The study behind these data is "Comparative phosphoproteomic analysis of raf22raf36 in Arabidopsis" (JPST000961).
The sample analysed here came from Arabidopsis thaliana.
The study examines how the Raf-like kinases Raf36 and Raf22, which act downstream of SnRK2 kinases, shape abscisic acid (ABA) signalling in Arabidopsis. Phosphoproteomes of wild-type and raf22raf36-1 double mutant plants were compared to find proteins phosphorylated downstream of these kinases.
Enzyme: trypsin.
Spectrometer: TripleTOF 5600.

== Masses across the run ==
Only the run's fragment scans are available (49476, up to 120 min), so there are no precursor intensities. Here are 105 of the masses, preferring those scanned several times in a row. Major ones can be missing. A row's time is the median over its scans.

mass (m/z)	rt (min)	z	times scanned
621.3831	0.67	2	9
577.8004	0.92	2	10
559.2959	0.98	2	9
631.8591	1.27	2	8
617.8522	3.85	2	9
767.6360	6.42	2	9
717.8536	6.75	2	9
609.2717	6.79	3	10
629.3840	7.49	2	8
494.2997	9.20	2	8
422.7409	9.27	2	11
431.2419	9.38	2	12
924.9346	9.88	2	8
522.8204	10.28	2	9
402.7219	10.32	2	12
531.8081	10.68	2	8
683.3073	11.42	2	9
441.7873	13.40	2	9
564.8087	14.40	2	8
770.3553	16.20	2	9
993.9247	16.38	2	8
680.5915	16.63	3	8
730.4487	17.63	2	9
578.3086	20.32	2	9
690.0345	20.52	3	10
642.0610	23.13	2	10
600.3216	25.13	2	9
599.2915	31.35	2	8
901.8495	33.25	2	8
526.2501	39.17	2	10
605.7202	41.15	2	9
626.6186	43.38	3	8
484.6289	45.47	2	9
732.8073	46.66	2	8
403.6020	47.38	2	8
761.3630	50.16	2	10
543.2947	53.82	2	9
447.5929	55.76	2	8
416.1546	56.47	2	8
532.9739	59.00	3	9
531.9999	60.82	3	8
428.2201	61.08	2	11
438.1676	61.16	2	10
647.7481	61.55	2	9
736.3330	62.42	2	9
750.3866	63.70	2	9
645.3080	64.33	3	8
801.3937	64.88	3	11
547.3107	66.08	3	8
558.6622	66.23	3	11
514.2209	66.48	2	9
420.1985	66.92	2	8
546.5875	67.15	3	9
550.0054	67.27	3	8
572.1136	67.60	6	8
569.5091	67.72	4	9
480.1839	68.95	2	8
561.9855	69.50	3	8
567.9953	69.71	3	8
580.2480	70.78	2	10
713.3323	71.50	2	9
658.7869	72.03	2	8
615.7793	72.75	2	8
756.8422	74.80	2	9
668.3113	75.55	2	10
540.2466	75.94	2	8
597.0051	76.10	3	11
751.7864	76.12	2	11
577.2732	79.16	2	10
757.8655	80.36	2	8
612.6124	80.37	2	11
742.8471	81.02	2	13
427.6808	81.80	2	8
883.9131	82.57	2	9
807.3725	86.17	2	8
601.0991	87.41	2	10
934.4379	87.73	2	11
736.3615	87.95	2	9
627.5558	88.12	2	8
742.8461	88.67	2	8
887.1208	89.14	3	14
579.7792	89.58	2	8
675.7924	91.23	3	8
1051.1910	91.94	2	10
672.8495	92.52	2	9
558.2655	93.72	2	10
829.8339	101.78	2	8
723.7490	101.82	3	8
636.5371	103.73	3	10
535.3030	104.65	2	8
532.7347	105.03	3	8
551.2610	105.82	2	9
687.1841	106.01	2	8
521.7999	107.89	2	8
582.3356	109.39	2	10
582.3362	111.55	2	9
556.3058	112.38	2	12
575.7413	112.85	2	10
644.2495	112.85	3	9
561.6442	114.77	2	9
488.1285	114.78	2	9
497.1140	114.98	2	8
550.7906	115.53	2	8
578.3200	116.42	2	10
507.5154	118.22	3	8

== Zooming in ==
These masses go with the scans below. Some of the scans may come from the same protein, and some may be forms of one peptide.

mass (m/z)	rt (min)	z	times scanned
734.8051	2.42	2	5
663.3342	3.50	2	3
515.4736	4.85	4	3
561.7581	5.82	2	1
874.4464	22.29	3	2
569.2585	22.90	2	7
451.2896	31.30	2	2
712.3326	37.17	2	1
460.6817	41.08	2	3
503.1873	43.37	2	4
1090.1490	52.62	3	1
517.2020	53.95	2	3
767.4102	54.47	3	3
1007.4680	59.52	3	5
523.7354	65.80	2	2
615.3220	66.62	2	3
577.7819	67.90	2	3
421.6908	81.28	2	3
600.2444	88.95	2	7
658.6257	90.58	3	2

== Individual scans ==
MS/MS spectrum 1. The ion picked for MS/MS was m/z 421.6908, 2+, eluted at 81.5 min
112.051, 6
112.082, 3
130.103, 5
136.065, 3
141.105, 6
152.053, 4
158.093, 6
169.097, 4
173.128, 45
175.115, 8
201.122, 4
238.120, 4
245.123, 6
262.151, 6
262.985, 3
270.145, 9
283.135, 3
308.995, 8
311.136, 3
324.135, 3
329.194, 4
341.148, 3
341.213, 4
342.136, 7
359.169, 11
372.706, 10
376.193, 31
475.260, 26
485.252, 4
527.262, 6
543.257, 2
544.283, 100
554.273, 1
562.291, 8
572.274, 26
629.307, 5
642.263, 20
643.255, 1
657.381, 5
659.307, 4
Ion assignments: y(2) (262.151), y(3) (376.193), y(4) (475.260), y(5) (642.263), b(2) (201.122), y(1)-NH3 (158.093), y(2)-NH3 (245.123), y(3)-NH3 (359.169), y(5)-H3PO4 (544.283), y(6)-H3PO4^2+ (329.194), b(3)-H3PO4 (270.145), a(2) (173.128), precursor-H3PO4^2+ (372.706)
ID: SLS[Phospho]VNSR
Confidence: 0.99
Could also be: -
From: Eukaryotic translation initiation factor isoform 4G-2 (EIF(ISO)4G2, O82233)

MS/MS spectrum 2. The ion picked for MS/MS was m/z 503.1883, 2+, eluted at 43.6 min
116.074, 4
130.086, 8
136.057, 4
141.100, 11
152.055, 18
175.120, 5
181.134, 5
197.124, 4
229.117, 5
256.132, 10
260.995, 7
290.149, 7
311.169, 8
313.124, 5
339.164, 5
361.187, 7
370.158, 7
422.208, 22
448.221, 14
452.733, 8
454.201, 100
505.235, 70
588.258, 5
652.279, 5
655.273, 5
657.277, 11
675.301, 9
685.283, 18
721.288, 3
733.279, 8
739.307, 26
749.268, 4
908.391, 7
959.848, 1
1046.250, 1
Ion assignments: y(1) (175.120), y(2) (290.149), y(3) (361.187), y(4) (448.221), y(5) (505.235), y(6) (652.279), y(7) (739.307), y(7)^2+ (370.158), y(7)-H2O (721.288), b(3)-H3PO4 (256.132), b(8)-H3PO4 (733.279), precursor-H3PO4^2+ (454.201)
ID: S[Phospho]VSM[Oxidation]GSADR
Confidence: 0.99
Could also be: -
From: Protein ESSENTIAL FOR POTEXVIRUS ACCUMULATION 1 (EXA1, Q9FMM3)

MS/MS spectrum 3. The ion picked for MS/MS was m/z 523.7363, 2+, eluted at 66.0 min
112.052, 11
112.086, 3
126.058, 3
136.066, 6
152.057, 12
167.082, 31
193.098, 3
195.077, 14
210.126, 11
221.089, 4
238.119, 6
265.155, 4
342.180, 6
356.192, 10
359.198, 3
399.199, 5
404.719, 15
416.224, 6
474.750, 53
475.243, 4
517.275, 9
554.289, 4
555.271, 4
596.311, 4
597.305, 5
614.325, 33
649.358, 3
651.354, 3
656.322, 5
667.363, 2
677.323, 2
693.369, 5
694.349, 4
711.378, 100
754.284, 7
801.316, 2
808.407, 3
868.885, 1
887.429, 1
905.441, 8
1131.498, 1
Ion assignments: y(4) (416.224), y(5) (517.275), y(6) (614.325), y(7) (711.378), y(7)^2+ (356.192), y(8)^2+ (404.719), y(3)-NH3 (342.180), y(4)-NH3 (399.199), y(6)-H2O (596.311), y(7)-H2O (693.369), y(7)-NH3 (694.349), b(3)-H3PO4 (238.119), precursor-H3PO4^2+ (474.750), imm R-NH3 (112.086)
ID: AS[Phospho]PPPTGPSR
Confidence: 0.99
Could also be: -
From: RNA-binding (RRM/RBD/RNP motifs) family protein (At5g66010, F4JZ11)

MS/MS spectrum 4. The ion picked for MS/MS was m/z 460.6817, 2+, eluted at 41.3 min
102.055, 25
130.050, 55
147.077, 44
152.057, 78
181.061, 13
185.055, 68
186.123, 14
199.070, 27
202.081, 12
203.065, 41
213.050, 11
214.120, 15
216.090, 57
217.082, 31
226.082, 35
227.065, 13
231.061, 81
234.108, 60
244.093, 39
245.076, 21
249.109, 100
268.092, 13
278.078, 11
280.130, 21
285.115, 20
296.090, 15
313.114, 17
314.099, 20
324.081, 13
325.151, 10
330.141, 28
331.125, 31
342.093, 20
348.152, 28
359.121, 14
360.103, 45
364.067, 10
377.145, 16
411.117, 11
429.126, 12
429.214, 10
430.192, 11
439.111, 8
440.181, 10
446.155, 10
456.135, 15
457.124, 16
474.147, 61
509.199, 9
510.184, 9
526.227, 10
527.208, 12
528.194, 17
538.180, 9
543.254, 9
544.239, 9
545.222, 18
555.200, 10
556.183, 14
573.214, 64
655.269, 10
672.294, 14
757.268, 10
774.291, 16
Ion assignments: y(1) (147.077), y(2) (234.108), y(3) (348.152), b(2) (231.061), b(3) (360.103), b(4) (474.147), b(5) (573.214), b(7) (774.291), y(1)-NH3 (130.050), y(2)-NH3 (217.082), y(3)-H2O (330.141), y(3)-NH3 (331.125), y(4)-H2O (429.214), y(4)-NH3 (430.192), y(5)-H2O (543.254), y(5)-NH3 (544.239), y(6)-H2O (672.294), b(2)-H2O (213.050), b(3)-H2O (342.093), b(4)-H2O (456.135), b(4)-NH3 (457.124), b(5)-H2O (555.200), b(5)-NH3 (556.183), b(7)-NH3 (757.268), a(2) (203.065), a(4) (446.155), a(5) (545.222), internal-NV-CO (186.123), internal-NS (202.081), internal-NV (214.120), internal-EN-H2O (226.082), internal-DE-H2O (227.065), internal-EN (244.093), internal-DE (245.076), internal-DEN (359.121), imm E (102.055)
ID: DDENVNSQ
Confidence: 0.99
Could also be: -
From: Ribulose bisphosphate carboxylase large chain (rbcL, O03042) (or a close relative)

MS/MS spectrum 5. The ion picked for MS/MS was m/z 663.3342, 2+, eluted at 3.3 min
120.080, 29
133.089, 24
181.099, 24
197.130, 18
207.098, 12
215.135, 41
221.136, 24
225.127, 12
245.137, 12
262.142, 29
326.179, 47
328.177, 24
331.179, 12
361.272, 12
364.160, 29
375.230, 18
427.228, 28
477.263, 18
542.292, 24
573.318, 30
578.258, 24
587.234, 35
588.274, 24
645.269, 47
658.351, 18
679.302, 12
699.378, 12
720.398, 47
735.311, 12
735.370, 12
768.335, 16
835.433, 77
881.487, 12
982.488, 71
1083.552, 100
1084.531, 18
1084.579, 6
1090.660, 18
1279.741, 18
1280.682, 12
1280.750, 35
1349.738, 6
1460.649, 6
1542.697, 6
Ion assignments: y(2) (262.142), y(3) (375.230), y(5) (573.318), y(6) (720.398), y(7) (835.433), y(8) (982.488), y(9) (1083.552), b(2)-H2O (225.127), b(3)-H2O (326.179), b(5)-H2O (588.274), imm F (120.080)
ID: EITFN[Deamidated]FPTIDK
Confidence: 0.99
Could also be: -
From: Ribulose bisphosphate carboxylase large chain (rbcL, O03042)

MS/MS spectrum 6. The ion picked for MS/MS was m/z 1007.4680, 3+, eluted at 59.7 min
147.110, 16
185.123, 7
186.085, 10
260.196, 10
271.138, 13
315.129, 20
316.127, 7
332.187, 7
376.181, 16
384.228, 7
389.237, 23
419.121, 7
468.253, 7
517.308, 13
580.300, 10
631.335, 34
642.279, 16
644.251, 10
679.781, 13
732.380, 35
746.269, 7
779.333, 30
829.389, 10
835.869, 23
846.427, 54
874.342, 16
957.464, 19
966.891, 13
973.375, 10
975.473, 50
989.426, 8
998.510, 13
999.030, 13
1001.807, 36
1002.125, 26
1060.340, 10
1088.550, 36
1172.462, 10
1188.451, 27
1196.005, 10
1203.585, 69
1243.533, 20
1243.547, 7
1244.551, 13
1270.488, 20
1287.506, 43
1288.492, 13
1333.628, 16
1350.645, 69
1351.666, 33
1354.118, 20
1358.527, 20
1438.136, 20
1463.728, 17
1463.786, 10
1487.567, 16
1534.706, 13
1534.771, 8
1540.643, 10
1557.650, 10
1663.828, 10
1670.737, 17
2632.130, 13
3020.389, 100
Ion assignments: y(1) (147.110), y(2) (260.196), y(3) (389.237), y(4) (517.308), y(5) (631.335), y(6) (732.380), y(7) (846.427), y(8) (975.473), y(9) (1088.550), y(10) (1203.585), y(11) (1350.645), y(12) (1463.728), y(13) (1534.771), b(2) (186.085), b(3) (315.129), b(6) (642.279), b(10) (1188.451), b(11) (1287.506), b(12) (1358.527), b(14) (1557.650), b(15) (1670.737), b(23) (2632.130), y(7)-NH3 (829.389), y(8)-H2O (957.464), y(11)-NH3 (1333.628), b(11)-NH3 (1270.488), b(14)-NH3 (1540.643), precursor-NH3^3+ (1001.807), internal-AQA (271.138), internal-EC[Carbamidomethyl]E (419.121)
ID: NAEPTEC[Carbamidomethyl]EEQVAQALFDLENTNQELK
Confidence: 0.99
Could also be: -
From: Small ribosomal subunit protein eS7x (RPS7C, Q8LD03)

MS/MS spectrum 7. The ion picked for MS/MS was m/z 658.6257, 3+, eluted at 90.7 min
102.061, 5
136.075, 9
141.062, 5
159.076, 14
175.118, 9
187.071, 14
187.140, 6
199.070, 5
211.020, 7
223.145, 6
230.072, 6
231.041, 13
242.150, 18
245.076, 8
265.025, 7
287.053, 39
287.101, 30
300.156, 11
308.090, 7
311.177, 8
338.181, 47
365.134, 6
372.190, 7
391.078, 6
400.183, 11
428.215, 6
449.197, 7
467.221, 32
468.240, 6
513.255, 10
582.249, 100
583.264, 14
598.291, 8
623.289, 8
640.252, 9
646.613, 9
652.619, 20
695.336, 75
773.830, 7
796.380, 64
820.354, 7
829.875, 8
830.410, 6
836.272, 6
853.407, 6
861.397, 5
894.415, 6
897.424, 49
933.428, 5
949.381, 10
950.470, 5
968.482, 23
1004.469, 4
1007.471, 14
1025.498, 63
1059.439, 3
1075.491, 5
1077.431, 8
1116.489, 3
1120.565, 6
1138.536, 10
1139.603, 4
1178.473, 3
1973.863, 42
Ion assignments: y(1) (175.118), y(2) (338.181), y(3) (467.221), y(4) (582.249), y(5) (695.336), y(6) (796.380), y(7) (897.424), y(8) (968.482), y(9) (1025.498), y(9)^2+ (513.255), y(11)^2+ (773.830), y(13)^2+ (894.415), b(2) (187.071), b(3) (300.156), b(4) (428.215), b(6) (949.381), b(8) (1077.431), b(9) (1178.473), y(8)-H2O (950.470), y(9)-H2O (1007.471), y(10)-H2O (1120.565), b(8)-H2O (1059.439), a(2) (159.076), precursor-H2O^3+ (652.619), precursor (1973.863), internal-LQ (242.150), internal-DE (245.076), imm Y (136.075)
ID: GELQC[Glutathione]IGATTLDEYR
Confidence: 0.70
Could also be: GELQC[Glutathione]IGATTIDEYR, 0.20
Mass alone cannot separate the I and L versions.
From: Chaperone protein ClpC1, chloroplastic (CLPC1, Q9FI56) (or a close relative)

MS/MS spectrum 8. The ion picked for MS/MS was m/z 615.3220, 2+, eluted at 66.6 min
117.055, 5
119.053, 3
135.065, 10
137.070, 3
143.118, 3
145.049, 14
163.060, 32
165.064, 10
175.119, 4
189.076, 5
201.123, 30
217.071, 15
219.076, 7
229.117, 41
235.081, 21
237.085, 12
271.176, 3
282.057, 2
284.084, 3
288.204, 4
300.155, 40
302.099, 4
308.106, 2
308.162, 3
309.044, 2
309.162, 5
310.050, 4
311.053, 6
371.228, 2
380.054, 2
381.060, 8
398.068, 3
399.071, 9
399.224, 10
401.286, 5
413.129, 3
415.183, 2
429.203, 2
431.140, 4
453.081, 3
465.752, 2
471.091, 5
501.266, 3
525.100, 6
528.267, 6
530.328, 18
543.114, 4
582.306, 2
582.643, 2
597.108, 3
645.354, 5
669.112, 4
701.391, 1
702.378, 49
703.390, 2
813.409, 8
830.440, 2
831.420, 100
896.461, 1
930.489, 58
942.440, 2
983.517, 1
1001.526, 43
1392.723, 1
Ion assignments: y(1) (175.119), y(2) (288.204), y(3) (401.286), y(4) (530.328), y(6) (701.391), y(8) (930.489), y(8)^2+ (465.752), y(9) (1001.526), y(9)^2+ (501.266), b(2) (229.117), b(3) (300.155), b(9) (942.440), y(2)-NH3 (271.176), y(9)-H2O (983.517), a(2) (201.123)
ID: DLATQGNEIIR
Confidence: 0.90
Could also be: -
From: a variant or close relative of Ribulose bisphosphate carboxylase large chain (rbcL, O03042)

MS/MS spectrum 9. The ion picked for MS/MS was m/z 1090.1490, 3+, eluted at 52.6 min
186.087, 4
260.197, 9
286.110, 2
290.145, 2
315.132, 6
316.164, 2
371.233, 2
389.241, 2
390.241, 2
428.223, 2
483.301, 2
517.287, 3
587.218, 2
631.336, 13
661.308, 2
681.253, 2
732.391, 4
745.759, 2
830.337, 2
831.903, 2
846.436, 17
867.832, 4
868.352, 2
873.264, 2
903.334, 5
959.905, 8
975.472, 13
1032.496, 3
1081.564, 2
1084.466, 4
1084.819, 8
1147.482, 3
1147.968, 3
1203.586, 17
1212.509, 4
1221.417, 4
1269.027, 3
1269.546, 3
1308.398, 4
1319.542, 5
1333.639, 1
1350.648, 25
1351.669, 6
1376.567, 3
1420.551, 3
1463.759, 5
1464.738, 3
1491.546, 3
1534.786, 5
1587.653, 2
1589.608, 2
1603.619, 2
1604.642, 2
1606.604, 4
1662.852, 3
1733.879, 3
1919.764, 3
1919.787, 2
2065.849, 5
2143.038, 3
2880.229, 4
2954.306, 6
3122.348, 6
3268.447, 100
Compared with scan 6, this peptide measures about 248.04 Da heavier. Shared peaks include that scan's y(5), y(6), y(7), y(8), y(10), y(11), y(12) and y(13). Shifted by that mass: scan 6's b(12) to 1606.604, b(23) to 2880.229.
Ion assignments: y(2) (260.197), y(3) (389.241), y(5) (631.336), y(6) (732.391), y(7) (846.436), y(8) (975.472), y(10) (1203.586), y(11) (1350.648), y(12) (1463.759), y(13) (1534.786), y(14) (1662.852), y(15) (1733.879), y(23) (2954.306), b(2) (186.087), b(3) (315.132), b(12) (1606.604), b(16) (2065.849), b(23) (2880.229), b(25) (3122.348), y(3)-H2O (371.233), y(11)-NH3 (1333.639), precursor-NH3^3+ (1084.466), precursor (3268.447)
ID: NAEPTEC[Glutathione]EEQVAQALFDLENTNQELK
Confidence: 0.80
Could also be: -
From: Small ribosomal subunit protein eS7x (RPS7C, Q8LD03), if the peptide is right

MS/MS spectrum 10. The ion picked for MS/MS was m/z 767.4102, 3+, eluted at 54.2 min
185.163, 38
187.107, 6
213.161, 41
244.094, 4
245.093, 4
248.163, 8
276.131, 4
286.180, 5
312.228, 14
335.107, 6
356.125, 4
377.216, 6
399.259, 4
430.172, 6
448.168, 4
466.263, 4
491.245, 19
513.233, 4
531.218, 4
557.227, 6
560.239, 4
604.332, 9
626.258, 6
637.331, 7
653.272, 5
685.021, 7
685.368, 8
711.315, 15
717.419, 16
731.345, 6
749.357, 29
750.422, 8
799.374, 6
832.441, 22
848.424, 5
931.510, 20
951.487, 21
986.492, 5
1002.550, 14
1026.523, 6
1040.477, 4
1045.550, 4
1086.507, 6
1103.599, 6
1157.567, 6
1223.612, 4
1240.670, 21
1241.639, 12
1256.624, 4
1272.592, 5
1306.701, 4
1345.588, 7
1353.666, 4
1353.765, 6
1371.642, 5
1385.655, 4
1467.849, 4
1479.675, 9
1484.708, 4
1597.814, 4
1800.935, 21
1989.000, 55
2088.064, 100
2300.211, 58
Ion assignments: y(2) (248.163), y(4) (491.245), y(5) (604.332), y(6) (717.419), y(7) (832.441), y(8) (931.510), y(8)^2+ (466.263), y(9) (1002.550), y(10) (1103.599), y(11) (1240.670), y(16) (1800.935), y(17)^2+ (951.487), y(18) (1989.000), y(19) (2088.064), b(2) (213.161), b(3) (312.228), b(4) (399.259), b(13)^2+ (685.368), y(11)-NH3 (1223.612), y(18)-NH3^2+ (986.492), a(2) (185.163), precursor (2300.211), internal-VS (187.107), internal-NE (244.094)
ID: LVVSTSC[Carbamidomethyl]SLLHTAVDLINETK
Confidence: 0.99
Could also be: -
From: 5-methyltetrahydropteroyltriglutamate--homocysteine methyltransferase 1 (MS1, O50008) (or a close relative)

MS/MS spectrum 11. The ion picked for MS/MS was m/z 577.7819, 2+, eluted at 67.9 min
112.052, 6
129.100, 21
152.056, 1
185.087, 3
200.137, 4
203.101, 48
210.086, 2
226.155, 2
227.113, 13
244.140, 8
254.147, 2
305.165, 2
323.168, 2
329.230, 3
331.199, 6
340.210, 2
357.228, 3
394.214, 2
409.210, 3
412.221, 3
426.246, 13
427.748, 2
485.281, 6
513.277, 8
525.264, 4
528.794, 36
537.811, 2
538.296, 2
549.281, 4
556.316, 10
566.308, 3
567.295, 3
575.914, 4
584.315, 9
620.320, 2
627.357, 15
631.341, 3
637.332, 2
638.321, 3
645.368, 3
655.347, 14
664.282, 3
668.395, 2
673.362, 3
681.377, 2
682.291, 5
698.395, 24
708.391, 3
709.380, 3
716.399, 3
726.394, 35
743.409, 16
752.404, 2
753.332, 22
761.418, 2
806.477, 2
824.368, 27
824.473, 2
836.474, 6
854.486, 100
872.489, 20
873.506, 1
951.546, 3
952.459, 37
Ion assignments: y(2) (203.101), y(3) (331.199), y(7) (631.341), b(2) (244.140), b(3) (357.228), b(6) (682.291), b(7) (753.332), b(8) (824.368), b(9) (952.459), b(10)^2+ (525.264), y(10)-H3PO4^2+ (485.281), b(2)-NH3 (227.113), b(4)-H3PO4 (426.246), b(5)-H3PO4 (513.277), b(6)-H3PO4 (584.315), b(6)-H2O (664.282), b(7)-H3PO4 (655.347), b(8)-H3PO4 (726.394), b(9)-H3PO4 (854.486), b(9)-H3PO4^2+ (427.748), b(10)-H3PO4 (951.546), a(3) (329.230), precursor-H3PO4^2+ (528.794), internal-KP (226.155)
ID: SRLS[Phospho]SAAAKPS
Confidence: 0.98
Could also be: -
From: Small ribosomal subunit protein eS6z (RPS6A, O48549)

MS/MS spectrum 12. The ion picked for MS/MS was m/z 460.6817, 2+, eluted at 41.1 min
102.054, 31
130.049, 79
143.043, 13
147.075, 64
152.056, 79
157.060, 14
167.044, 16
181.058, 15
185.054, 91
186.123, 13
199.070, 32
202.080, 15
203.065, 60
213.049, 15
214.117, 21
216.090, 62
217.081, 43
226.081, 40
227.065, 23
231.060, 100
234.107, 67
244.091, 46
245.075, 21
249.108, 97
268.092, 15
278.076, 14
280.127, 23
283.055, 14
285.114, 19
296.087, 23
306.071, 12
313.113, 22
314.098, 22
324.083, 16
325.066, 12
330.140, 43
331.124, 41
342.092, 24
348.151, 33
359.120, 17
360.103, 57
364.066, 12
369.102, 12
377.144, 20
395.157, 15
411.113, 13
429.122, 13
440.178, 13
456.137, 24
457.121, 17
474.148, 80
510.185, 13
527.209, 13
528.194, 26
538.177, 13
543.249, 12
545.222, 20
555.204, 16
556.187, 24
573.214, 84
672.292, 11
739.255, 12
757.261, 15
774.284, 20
Same precursor as scan 4 and at about the same time. Recurring here: that scan's b(2), b(3), b(4), b(5), b(7), y(1), y(2) and y(3).
Ion assignments: y(1) (147.075), y(2) (234.107), y(3) (348.151), b(2) (231.060), b(3) (360.103), b(4) (474.148), b(5) (573.214), b(7) (774.284), y(1)-NH3 (130.049), y(2)-NH3 (217.081), y(3)-H2O (330.140), y(3)-NH3 (331.124), y(5)-H2O (543.249), y(6)-H2O (672.292), b(2)-H2O (213.049), b(3)-H2O (342.092), b(4)-H2O (456.137), b(4)-NH3 (457.121), b(5)-H2O (555.204), b(5)-NH3 (556.187), b(7)-NH3 (757.261), a(2) (203.065), a(5) (545.222), internal-NV-CO (186.123), internal-NS (202.080), internal-NV (214.117), internal-EN-H2O (226.081), internal-DE-H2O (227.065), internal-EN (244.091), internal-DE (245.075), internal-DEN (359.120), imm E (102.054)
ID: DDENVNSQ
Confidence: 0.99
Could also be: -
From: Ribulose bisphosphate carboxylase large chain (rbcL, O03042) (or a close relative)

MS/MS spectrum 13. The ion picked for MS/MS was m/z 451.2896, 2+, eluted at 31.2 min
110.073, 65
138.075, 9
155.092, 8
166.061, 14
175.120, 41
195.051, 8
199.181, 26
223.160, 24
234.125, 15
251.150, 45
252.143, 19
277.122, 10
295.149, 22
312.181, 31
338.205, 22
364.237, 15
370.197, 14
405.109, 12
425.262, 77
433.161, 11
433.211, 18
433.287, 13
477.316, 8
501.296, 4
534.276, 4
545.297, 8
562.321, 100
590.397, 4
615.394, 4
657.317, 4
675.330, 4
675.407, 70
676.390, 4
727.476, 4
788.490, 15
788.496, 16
Ion assignments: y(1) (175.120), y(2) (312.181), y(3) (425.262), y(4) (562.321), y(5) (675.407), y(5)^2+ (338.205), y(6) (788.490), b(4) (477.316), b(5) (590.397), b(6) (727.476), b(6)^2+ (364.237), y(2)-NH3 (295.149), y(4)-NH3 (545.297), a(2) (199.181), internal-LH (251.150), internal-LHIH (501.296), imm H (110.073)
ID: LLLHIHR
Confidence: 0.99
Could also be: -
From: Ribulose bisphosphate carboxylase large chain (rbcL, O03042)

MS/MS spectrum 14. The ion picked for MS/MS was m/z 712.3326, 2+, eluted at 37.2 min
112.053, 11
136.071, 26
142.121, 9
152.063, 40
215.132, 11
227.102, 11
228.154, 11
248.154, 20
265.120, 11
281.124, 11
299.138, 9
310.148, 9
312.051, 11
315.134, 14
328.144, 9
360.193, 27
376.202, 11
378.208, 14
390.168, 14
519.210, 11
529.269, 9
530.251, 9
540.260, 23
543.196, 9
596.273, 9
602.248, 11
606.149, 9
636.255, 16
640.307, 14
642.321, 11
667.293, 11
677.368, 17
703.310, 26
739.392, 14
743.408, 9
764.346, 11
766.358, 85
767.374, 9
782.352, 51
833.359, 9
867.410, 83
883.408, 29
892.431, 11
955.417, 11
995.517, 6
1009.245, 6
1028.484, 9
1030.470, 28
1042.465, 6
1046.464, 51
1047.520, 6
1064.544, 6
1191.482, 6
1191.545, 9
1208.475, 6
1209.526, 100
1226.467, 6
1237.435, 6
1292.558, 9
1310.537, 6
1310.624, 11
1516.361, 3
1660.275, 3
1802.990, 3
Ion assignments: y(4) (540.260), y(6) (782.352), y(7) (883.408), y(8) (1046.464), y(9) (1209.526), b(3) (378.208), b(5) (642.321), y(6)-H2O (764.346), y(9)-H2O^2+ (596.273), y(10)-H2O (1292.558), b(3)-H2O (360.193)
ID: LTYYTP[Oxidation]EYETK
Confidence: 0.70
Could also be: -
From: Ribulose bisphosphate carboxylase large chain (rbcL, O03042), if the peptide is right

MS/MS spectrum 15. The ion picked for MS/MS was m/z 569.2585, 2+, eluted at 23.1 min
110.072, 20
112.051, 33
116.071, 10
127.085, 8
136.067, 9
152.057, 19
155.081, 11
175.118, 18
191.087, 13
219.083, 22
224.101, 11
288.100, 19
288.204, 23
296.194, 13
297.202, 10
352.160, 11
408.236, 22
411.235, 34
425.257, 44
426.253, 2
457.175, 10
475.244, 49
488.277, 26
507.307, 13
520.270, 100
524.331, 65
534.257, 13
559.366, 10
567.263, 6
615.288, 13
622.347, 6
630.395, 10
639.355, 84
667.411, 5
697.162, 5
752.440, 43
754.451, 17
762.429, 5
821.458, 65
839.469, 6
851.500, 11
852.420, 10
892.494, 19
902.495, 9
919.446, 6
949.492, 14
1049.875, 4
Ion assignments: y(1) (175.118), y(2) (288.204), y(3) (425.257), y(4) (524.331), y(5) (639.355), y(6) (752.440), y(7) (919.446), b(2) (219.083), y(3)-NH3 (408.236), y(4)-NH3 (507.307), y(7)-H3PO4 (821.458), y(7)-H3PO4^2+ (411.235), y(8)-H3PO4 (892.494), b(2)-CH4SO (155.081), b(3)-H3PO4 (288.100), b(6)-H3PO4 (615.288), a(2) (191.087), precursor-H3PO4^2+ (520.270), internal-DVH (352.160), imm H (110.072)
ID: M[Oxidation]AS[Phospho]IDVHLR
Confidence: 0.99
Could also be: -
From: Phosphoenolpyruvate carboxylase 1 (PPC1, Q9MAH0)

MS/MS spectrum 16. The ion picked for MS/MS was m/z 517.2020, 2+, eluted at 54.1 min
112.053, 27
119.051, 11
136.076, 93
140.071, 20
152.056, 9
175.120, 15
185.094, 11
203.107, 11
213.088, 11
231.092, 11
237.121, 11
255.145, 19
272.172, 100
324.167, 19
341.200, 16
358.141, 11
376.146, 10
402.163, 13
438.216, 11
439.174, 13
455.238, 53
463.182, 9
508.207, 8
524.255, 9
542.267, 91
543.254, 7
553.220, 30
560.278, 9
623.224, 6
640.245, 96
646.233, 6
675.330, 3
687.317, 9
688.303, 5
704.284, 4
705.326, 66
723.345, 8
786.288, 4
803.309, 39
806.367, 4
Ion assignments: y(1) (175.120), y(2) (272.172), y(3) (439.174), y(4) (553.220), y(5) (640.245), y(6) (803.309), y(6)^2+ (402.163), y(2)-NH3 (255.145), y(4)-H3PO4 (455.238), y(5)-H3PO4 (542.267), y(5)-NH3 (623.224), y(6)-H3PO4 (705.326), y(6)-NH3 (786.288), y(7)-H3PO4 (806.367), b(2)-H2O (213.088), b(3)-H2O (376.146), b(4)-H2O (463.182), precursor-H2O^2+ (508.207), imm Y (136.076)
ID: ETYSNS[Phospho]PR
Confidence: 0.99
Could also be: -
From: Jasmonate-induced oxygenase 2 (JOX2, Q9FFF6)

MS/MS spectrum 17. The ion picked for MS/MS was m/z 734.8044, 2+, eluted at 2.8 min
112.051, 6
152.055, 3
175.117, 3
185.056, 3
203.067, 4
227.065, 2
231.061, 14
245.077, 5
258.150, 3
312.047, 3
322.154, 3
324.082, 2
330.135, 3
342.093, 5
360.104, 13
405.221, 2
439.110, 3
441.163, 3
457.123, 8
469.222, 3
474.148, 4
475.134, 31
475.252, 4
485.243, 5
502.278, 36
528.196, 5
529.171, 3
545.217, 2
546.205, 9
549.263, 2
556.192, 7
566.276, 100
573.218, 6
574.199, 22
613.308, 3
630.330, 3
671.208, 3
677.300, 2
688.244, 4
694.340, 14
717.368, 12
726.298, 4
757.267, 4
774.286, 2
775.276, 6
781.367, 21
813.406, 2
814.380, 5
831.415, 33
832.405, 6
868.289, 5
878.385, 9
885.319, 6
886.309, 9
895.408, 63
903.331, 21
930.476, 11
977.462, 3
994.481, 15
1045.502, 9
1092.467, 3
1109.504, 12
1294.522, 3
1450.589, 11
Ion assignments: y(1) (175.117), y(2) (322.154), y(3) (469.222), y(4) (566.276), y(5) (694.340), y(6) (781.367), y(7) (895.408), y(8) (994.481), y(9) (1109.504), y(11)^2+ (677.300), b(2) (231.061), b(3) (360.104), b(4) (475.134), b(5) (574.199), b(6) (688.244), b(7) (775.276), b(8) (903.331), y(4)-CH4SO (502.278), y(6)-CH4SO (717.368), y(7)-CH4SO (831.415), y(7)-NH3 (878.385), y(8)-CH4SO (930.476), y(8)-NH3 (977.462), y(9)-CH4SO (1045.502), y(9)-NH3 (1092.467), b(3)-H2O (342.093), b(4)-H2O (457.123), b(5)-H2O (556.192), b(6)-NH3 (671.208), b(7)-H2O (757.267), b(8)-H2O (885.319), b(8)-NH3 (886.309), a(2) (203.067), a(5) (546.205), precursor-NH3^2+ (726.298), internal-DE-H2O (227.065), internal-DE (245.077)
ID: DDEN[Deamidated]VNSQPFM[Oxidation]R
Confidence: 0.99
Could also be: -
From: Ribulose bisphosphate carboxylase large chain (rbcL, O03042) (or a close relative)

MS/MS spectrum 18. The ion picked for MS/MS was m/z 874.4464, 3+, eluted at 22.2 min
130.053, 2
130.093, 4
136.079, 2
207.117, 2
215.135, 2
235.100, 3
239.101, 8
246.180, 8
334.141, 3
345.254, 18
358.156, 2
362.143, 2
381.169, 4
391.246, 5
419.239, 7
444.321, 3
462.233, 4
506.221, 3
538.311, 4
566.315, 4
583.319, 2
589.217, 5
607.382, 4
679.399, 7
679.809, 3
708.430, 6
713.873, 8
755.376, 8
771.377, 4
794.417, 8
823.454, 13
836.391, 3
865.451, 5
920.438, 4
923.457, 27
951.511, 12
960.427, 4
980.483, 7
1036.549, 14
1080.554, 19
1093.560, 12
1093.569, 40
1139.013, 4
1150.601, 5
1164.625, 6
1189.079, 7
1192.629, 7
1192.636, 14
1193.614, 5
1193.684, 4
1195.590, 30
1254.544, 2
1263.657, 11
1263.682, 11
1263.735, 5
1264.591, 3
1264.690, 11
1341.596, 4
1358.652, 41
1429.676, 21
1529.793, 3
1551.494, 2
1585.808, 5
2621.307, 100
Ion assignments: y(2) (246.180), y(3) (345.254), y(4) (444.321), y(5) (607.382), y(6) (708.430), y(7) (823.454), y(8) (951.511), y(9) (1080.554), y(10) (1195.590), y(11) (1358.652), y(12) (1429.676), b(4) (419.239), b(5) (566.315), b(6) (679.399), b(7) (794.417), b(8) (923.457), b(8)^2+ (462.233), b(9) (1036.549), b(10) (1093.569), b(11) (1192.636), b(12) (1263.682), b(13)^2+ (713.873), b(14)^2+ (771.377), y(11)-NH3 (1341.596), a(4) (391.246), a(5) (538.311), precursor (2621.307), b(12) isotope (1264.690)
ID: PAHLFLDEIGVAYDEQDTYVVVK
Confidence: 0.99
Could also be: -
From: Thiamine thiazole synthase, chloroplastic (THI1, Q38814)

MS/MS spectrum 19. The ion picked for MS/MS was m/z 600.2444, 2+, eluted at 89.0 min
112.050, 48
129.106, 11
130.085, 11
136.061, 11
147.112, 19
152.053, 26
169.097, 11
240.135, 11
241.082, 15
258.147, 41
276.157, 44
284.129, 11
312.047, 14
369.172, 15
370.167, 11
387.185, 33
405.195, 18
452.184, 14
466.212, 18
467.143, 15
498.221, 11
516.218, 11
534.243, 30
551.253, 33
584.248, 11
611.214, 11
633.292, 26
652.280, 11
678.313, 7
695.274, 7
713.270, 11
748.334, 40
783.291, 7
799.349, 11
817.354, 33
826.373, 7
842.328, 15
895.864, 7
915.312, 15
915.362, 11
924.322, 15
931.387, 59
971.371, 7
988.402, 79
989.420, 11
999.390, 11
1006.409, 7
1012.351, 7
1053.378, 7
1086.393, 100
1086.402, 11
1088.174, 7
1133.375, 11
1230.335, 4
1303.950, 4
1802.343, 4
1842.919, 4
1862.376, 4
Ion assignments: y(1) (147.112), y(2) (276.157), y(3) (405.195), y(4) (534.243), y(6) (748.334), y(9) (1086.402), b(8) (924.322), b(9) (1053.378), y(1)-NH3 (130.085), y(2)-H2O (258.147), y(3)-H2O (387.185), y(7)-H3PO4 (817.354), y(8)-H3PO4 (931.387), y(8)-NH3 (1012.351), y(8)-H3PO4^2+ (466.212), b(8)-H3PO4 (826.373), precursor-H3PO4^2+ (551.253)
ID: IGNS[Phospho]DVEEEK
Confidence: 0.99
Could also be: -
From: BSD domain-containing protein (At1g69030, A0A654EMF3)

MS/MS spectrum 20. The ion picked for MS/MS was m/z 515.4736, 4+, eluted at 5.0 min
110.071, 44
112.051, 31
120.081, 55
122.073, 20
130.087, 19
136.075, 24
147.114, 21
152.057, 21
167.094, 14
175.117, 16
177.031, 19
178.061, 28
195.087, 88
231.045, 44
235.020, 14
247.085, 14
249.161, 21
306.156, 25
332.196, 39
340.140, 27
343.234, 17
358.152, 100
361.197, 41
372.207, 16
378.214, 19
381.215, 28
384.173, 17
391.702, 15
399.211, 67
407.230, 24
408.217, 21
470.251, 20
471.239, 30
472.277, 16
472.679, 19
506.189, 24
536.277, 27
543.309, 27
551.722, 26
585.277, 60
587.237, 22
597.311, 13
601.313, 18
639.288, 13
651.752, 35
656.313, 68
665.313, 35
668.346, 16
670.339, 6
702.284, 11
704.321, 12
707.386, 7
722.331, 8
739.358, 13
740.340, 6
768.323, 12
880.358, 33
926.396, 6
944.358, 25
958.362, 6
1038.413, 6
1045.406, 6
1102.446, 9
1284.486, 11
Ion assignments: none made
ID: unknown

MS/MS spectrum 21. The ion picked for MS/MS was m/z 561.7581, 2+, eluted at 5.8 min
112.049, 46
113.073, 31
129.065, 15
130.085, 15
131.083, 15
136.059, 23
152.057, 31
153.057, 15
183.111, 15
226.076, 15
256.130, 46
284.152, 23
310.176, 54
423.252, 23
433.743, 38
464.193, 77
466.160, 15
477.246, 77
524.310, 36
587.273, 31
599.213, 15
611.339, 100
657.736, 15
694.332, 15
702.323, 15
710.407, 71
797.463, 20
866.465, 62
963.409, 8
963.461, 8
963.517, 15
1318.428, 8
Ion assignments: y(2) (310.176), y(4) (524.310), y(5) (611.339), y(6) (710.407), y(1)-NH3 (130.085), y(8)-H3PO4 (866.465), y(9)-H3PO4^2+ (477.246), a(2) (131.083)
ID: ASS[Phospho]SVSTLYK
Confidence: 0.60
Could also be: ASSS[Phospho]VSTLYK, 0.30; AS[Phospho]SSVSTLYK, 0.05
The doubt is over which residue is modified.
From: Callose synthase 12 (CALS12, Q9ZT82)

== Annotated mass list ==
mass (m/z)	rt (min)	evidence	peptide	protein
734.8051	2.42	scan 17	DDEN[Deamidated]VNSQPFM[Oxidation]R	rbcL (or a close relative)
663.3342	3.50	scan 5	EITFN[Deamidated]FPTIDK	rbcL
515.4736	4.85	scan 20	unlabelled	-
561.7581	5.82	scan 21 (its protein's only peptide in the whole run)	ASS[Phospho]SVSTLYK (site uncertain)	CALS12 (rests on one peptide)
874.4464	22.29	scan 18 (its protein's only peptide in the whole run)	PAHLFLDEIGVAYDEQDTYVVVK	THI1 (rests on one peptide)
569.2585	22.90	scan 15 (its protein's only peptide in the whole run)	M[Oxidation]AS[Phospho]IDVHLR	PPC1 (rests on one peptide)
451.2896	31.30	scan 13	LLLHIHR	rbcL
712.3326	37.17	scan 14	LTYYTP[Oxidation]EYETK (uncertain)	rbcL, if the peptide is right
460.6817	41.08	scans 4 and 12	DDENVNSQ	rbcL (or a close relative)
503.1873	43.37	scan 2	S[Phospho]VSM[Oxidation]GSADR	EXA1
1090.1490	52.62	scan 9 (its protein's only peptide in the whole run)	NAEPTEC[Glutathione]EEQVAQALFDLENTNQELK (uncertain)	RPS7C, if the peptide is right (rests on one peptide)
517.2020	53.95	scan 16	ETYSNS[Phospho]PR	JOX2
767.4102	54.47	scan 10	LVVSTSC[Carbamidomethyl]SLLHTAVDLINETK	MS1 (or a close relative)
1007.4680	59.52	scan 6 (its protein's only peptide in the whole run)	NAEPTEC[Carbamidomethyl]EEQVAQALFDLENTNQELK	RPS7C (rests on one peptide)
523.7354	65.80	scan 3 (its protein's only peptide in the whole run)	AS[Phospho]PPPTGPSR	RNA-binding (RRM/RBD/RNP motifs) family protein (F4JZ11) (rests on one peptide)
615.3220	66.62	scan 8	DLATQGNEIIR	a variant or close relative of rbcL
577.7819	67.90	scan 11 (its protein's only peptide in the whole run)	SRLS[Phospho]SAAAKPS	RPS6A (rests on one peptide)
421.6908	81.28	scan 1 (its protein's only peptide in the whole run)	SLS[Phospho]VNSR	EIF(ISO)4G2 (rests on one peptide)
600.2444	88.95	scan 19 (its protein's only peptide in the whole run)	IGNS[Phospho]DVEEEK	BSD domain-containing protein (A0A654EMF3) (rests on one peptide)
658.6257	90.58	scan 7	GELQC[Glutathione]IGATTLDEYR (I or L uncertain)	CLPC1 (or a close relative)

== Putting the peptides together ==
- Scans 4, 5, 8, 12, 13 and 17: 5 peptides of Ribulose bisphosphate carboxylase large chain (rbcL, O03042) or of its close relatives. Scan 14 may belong here too.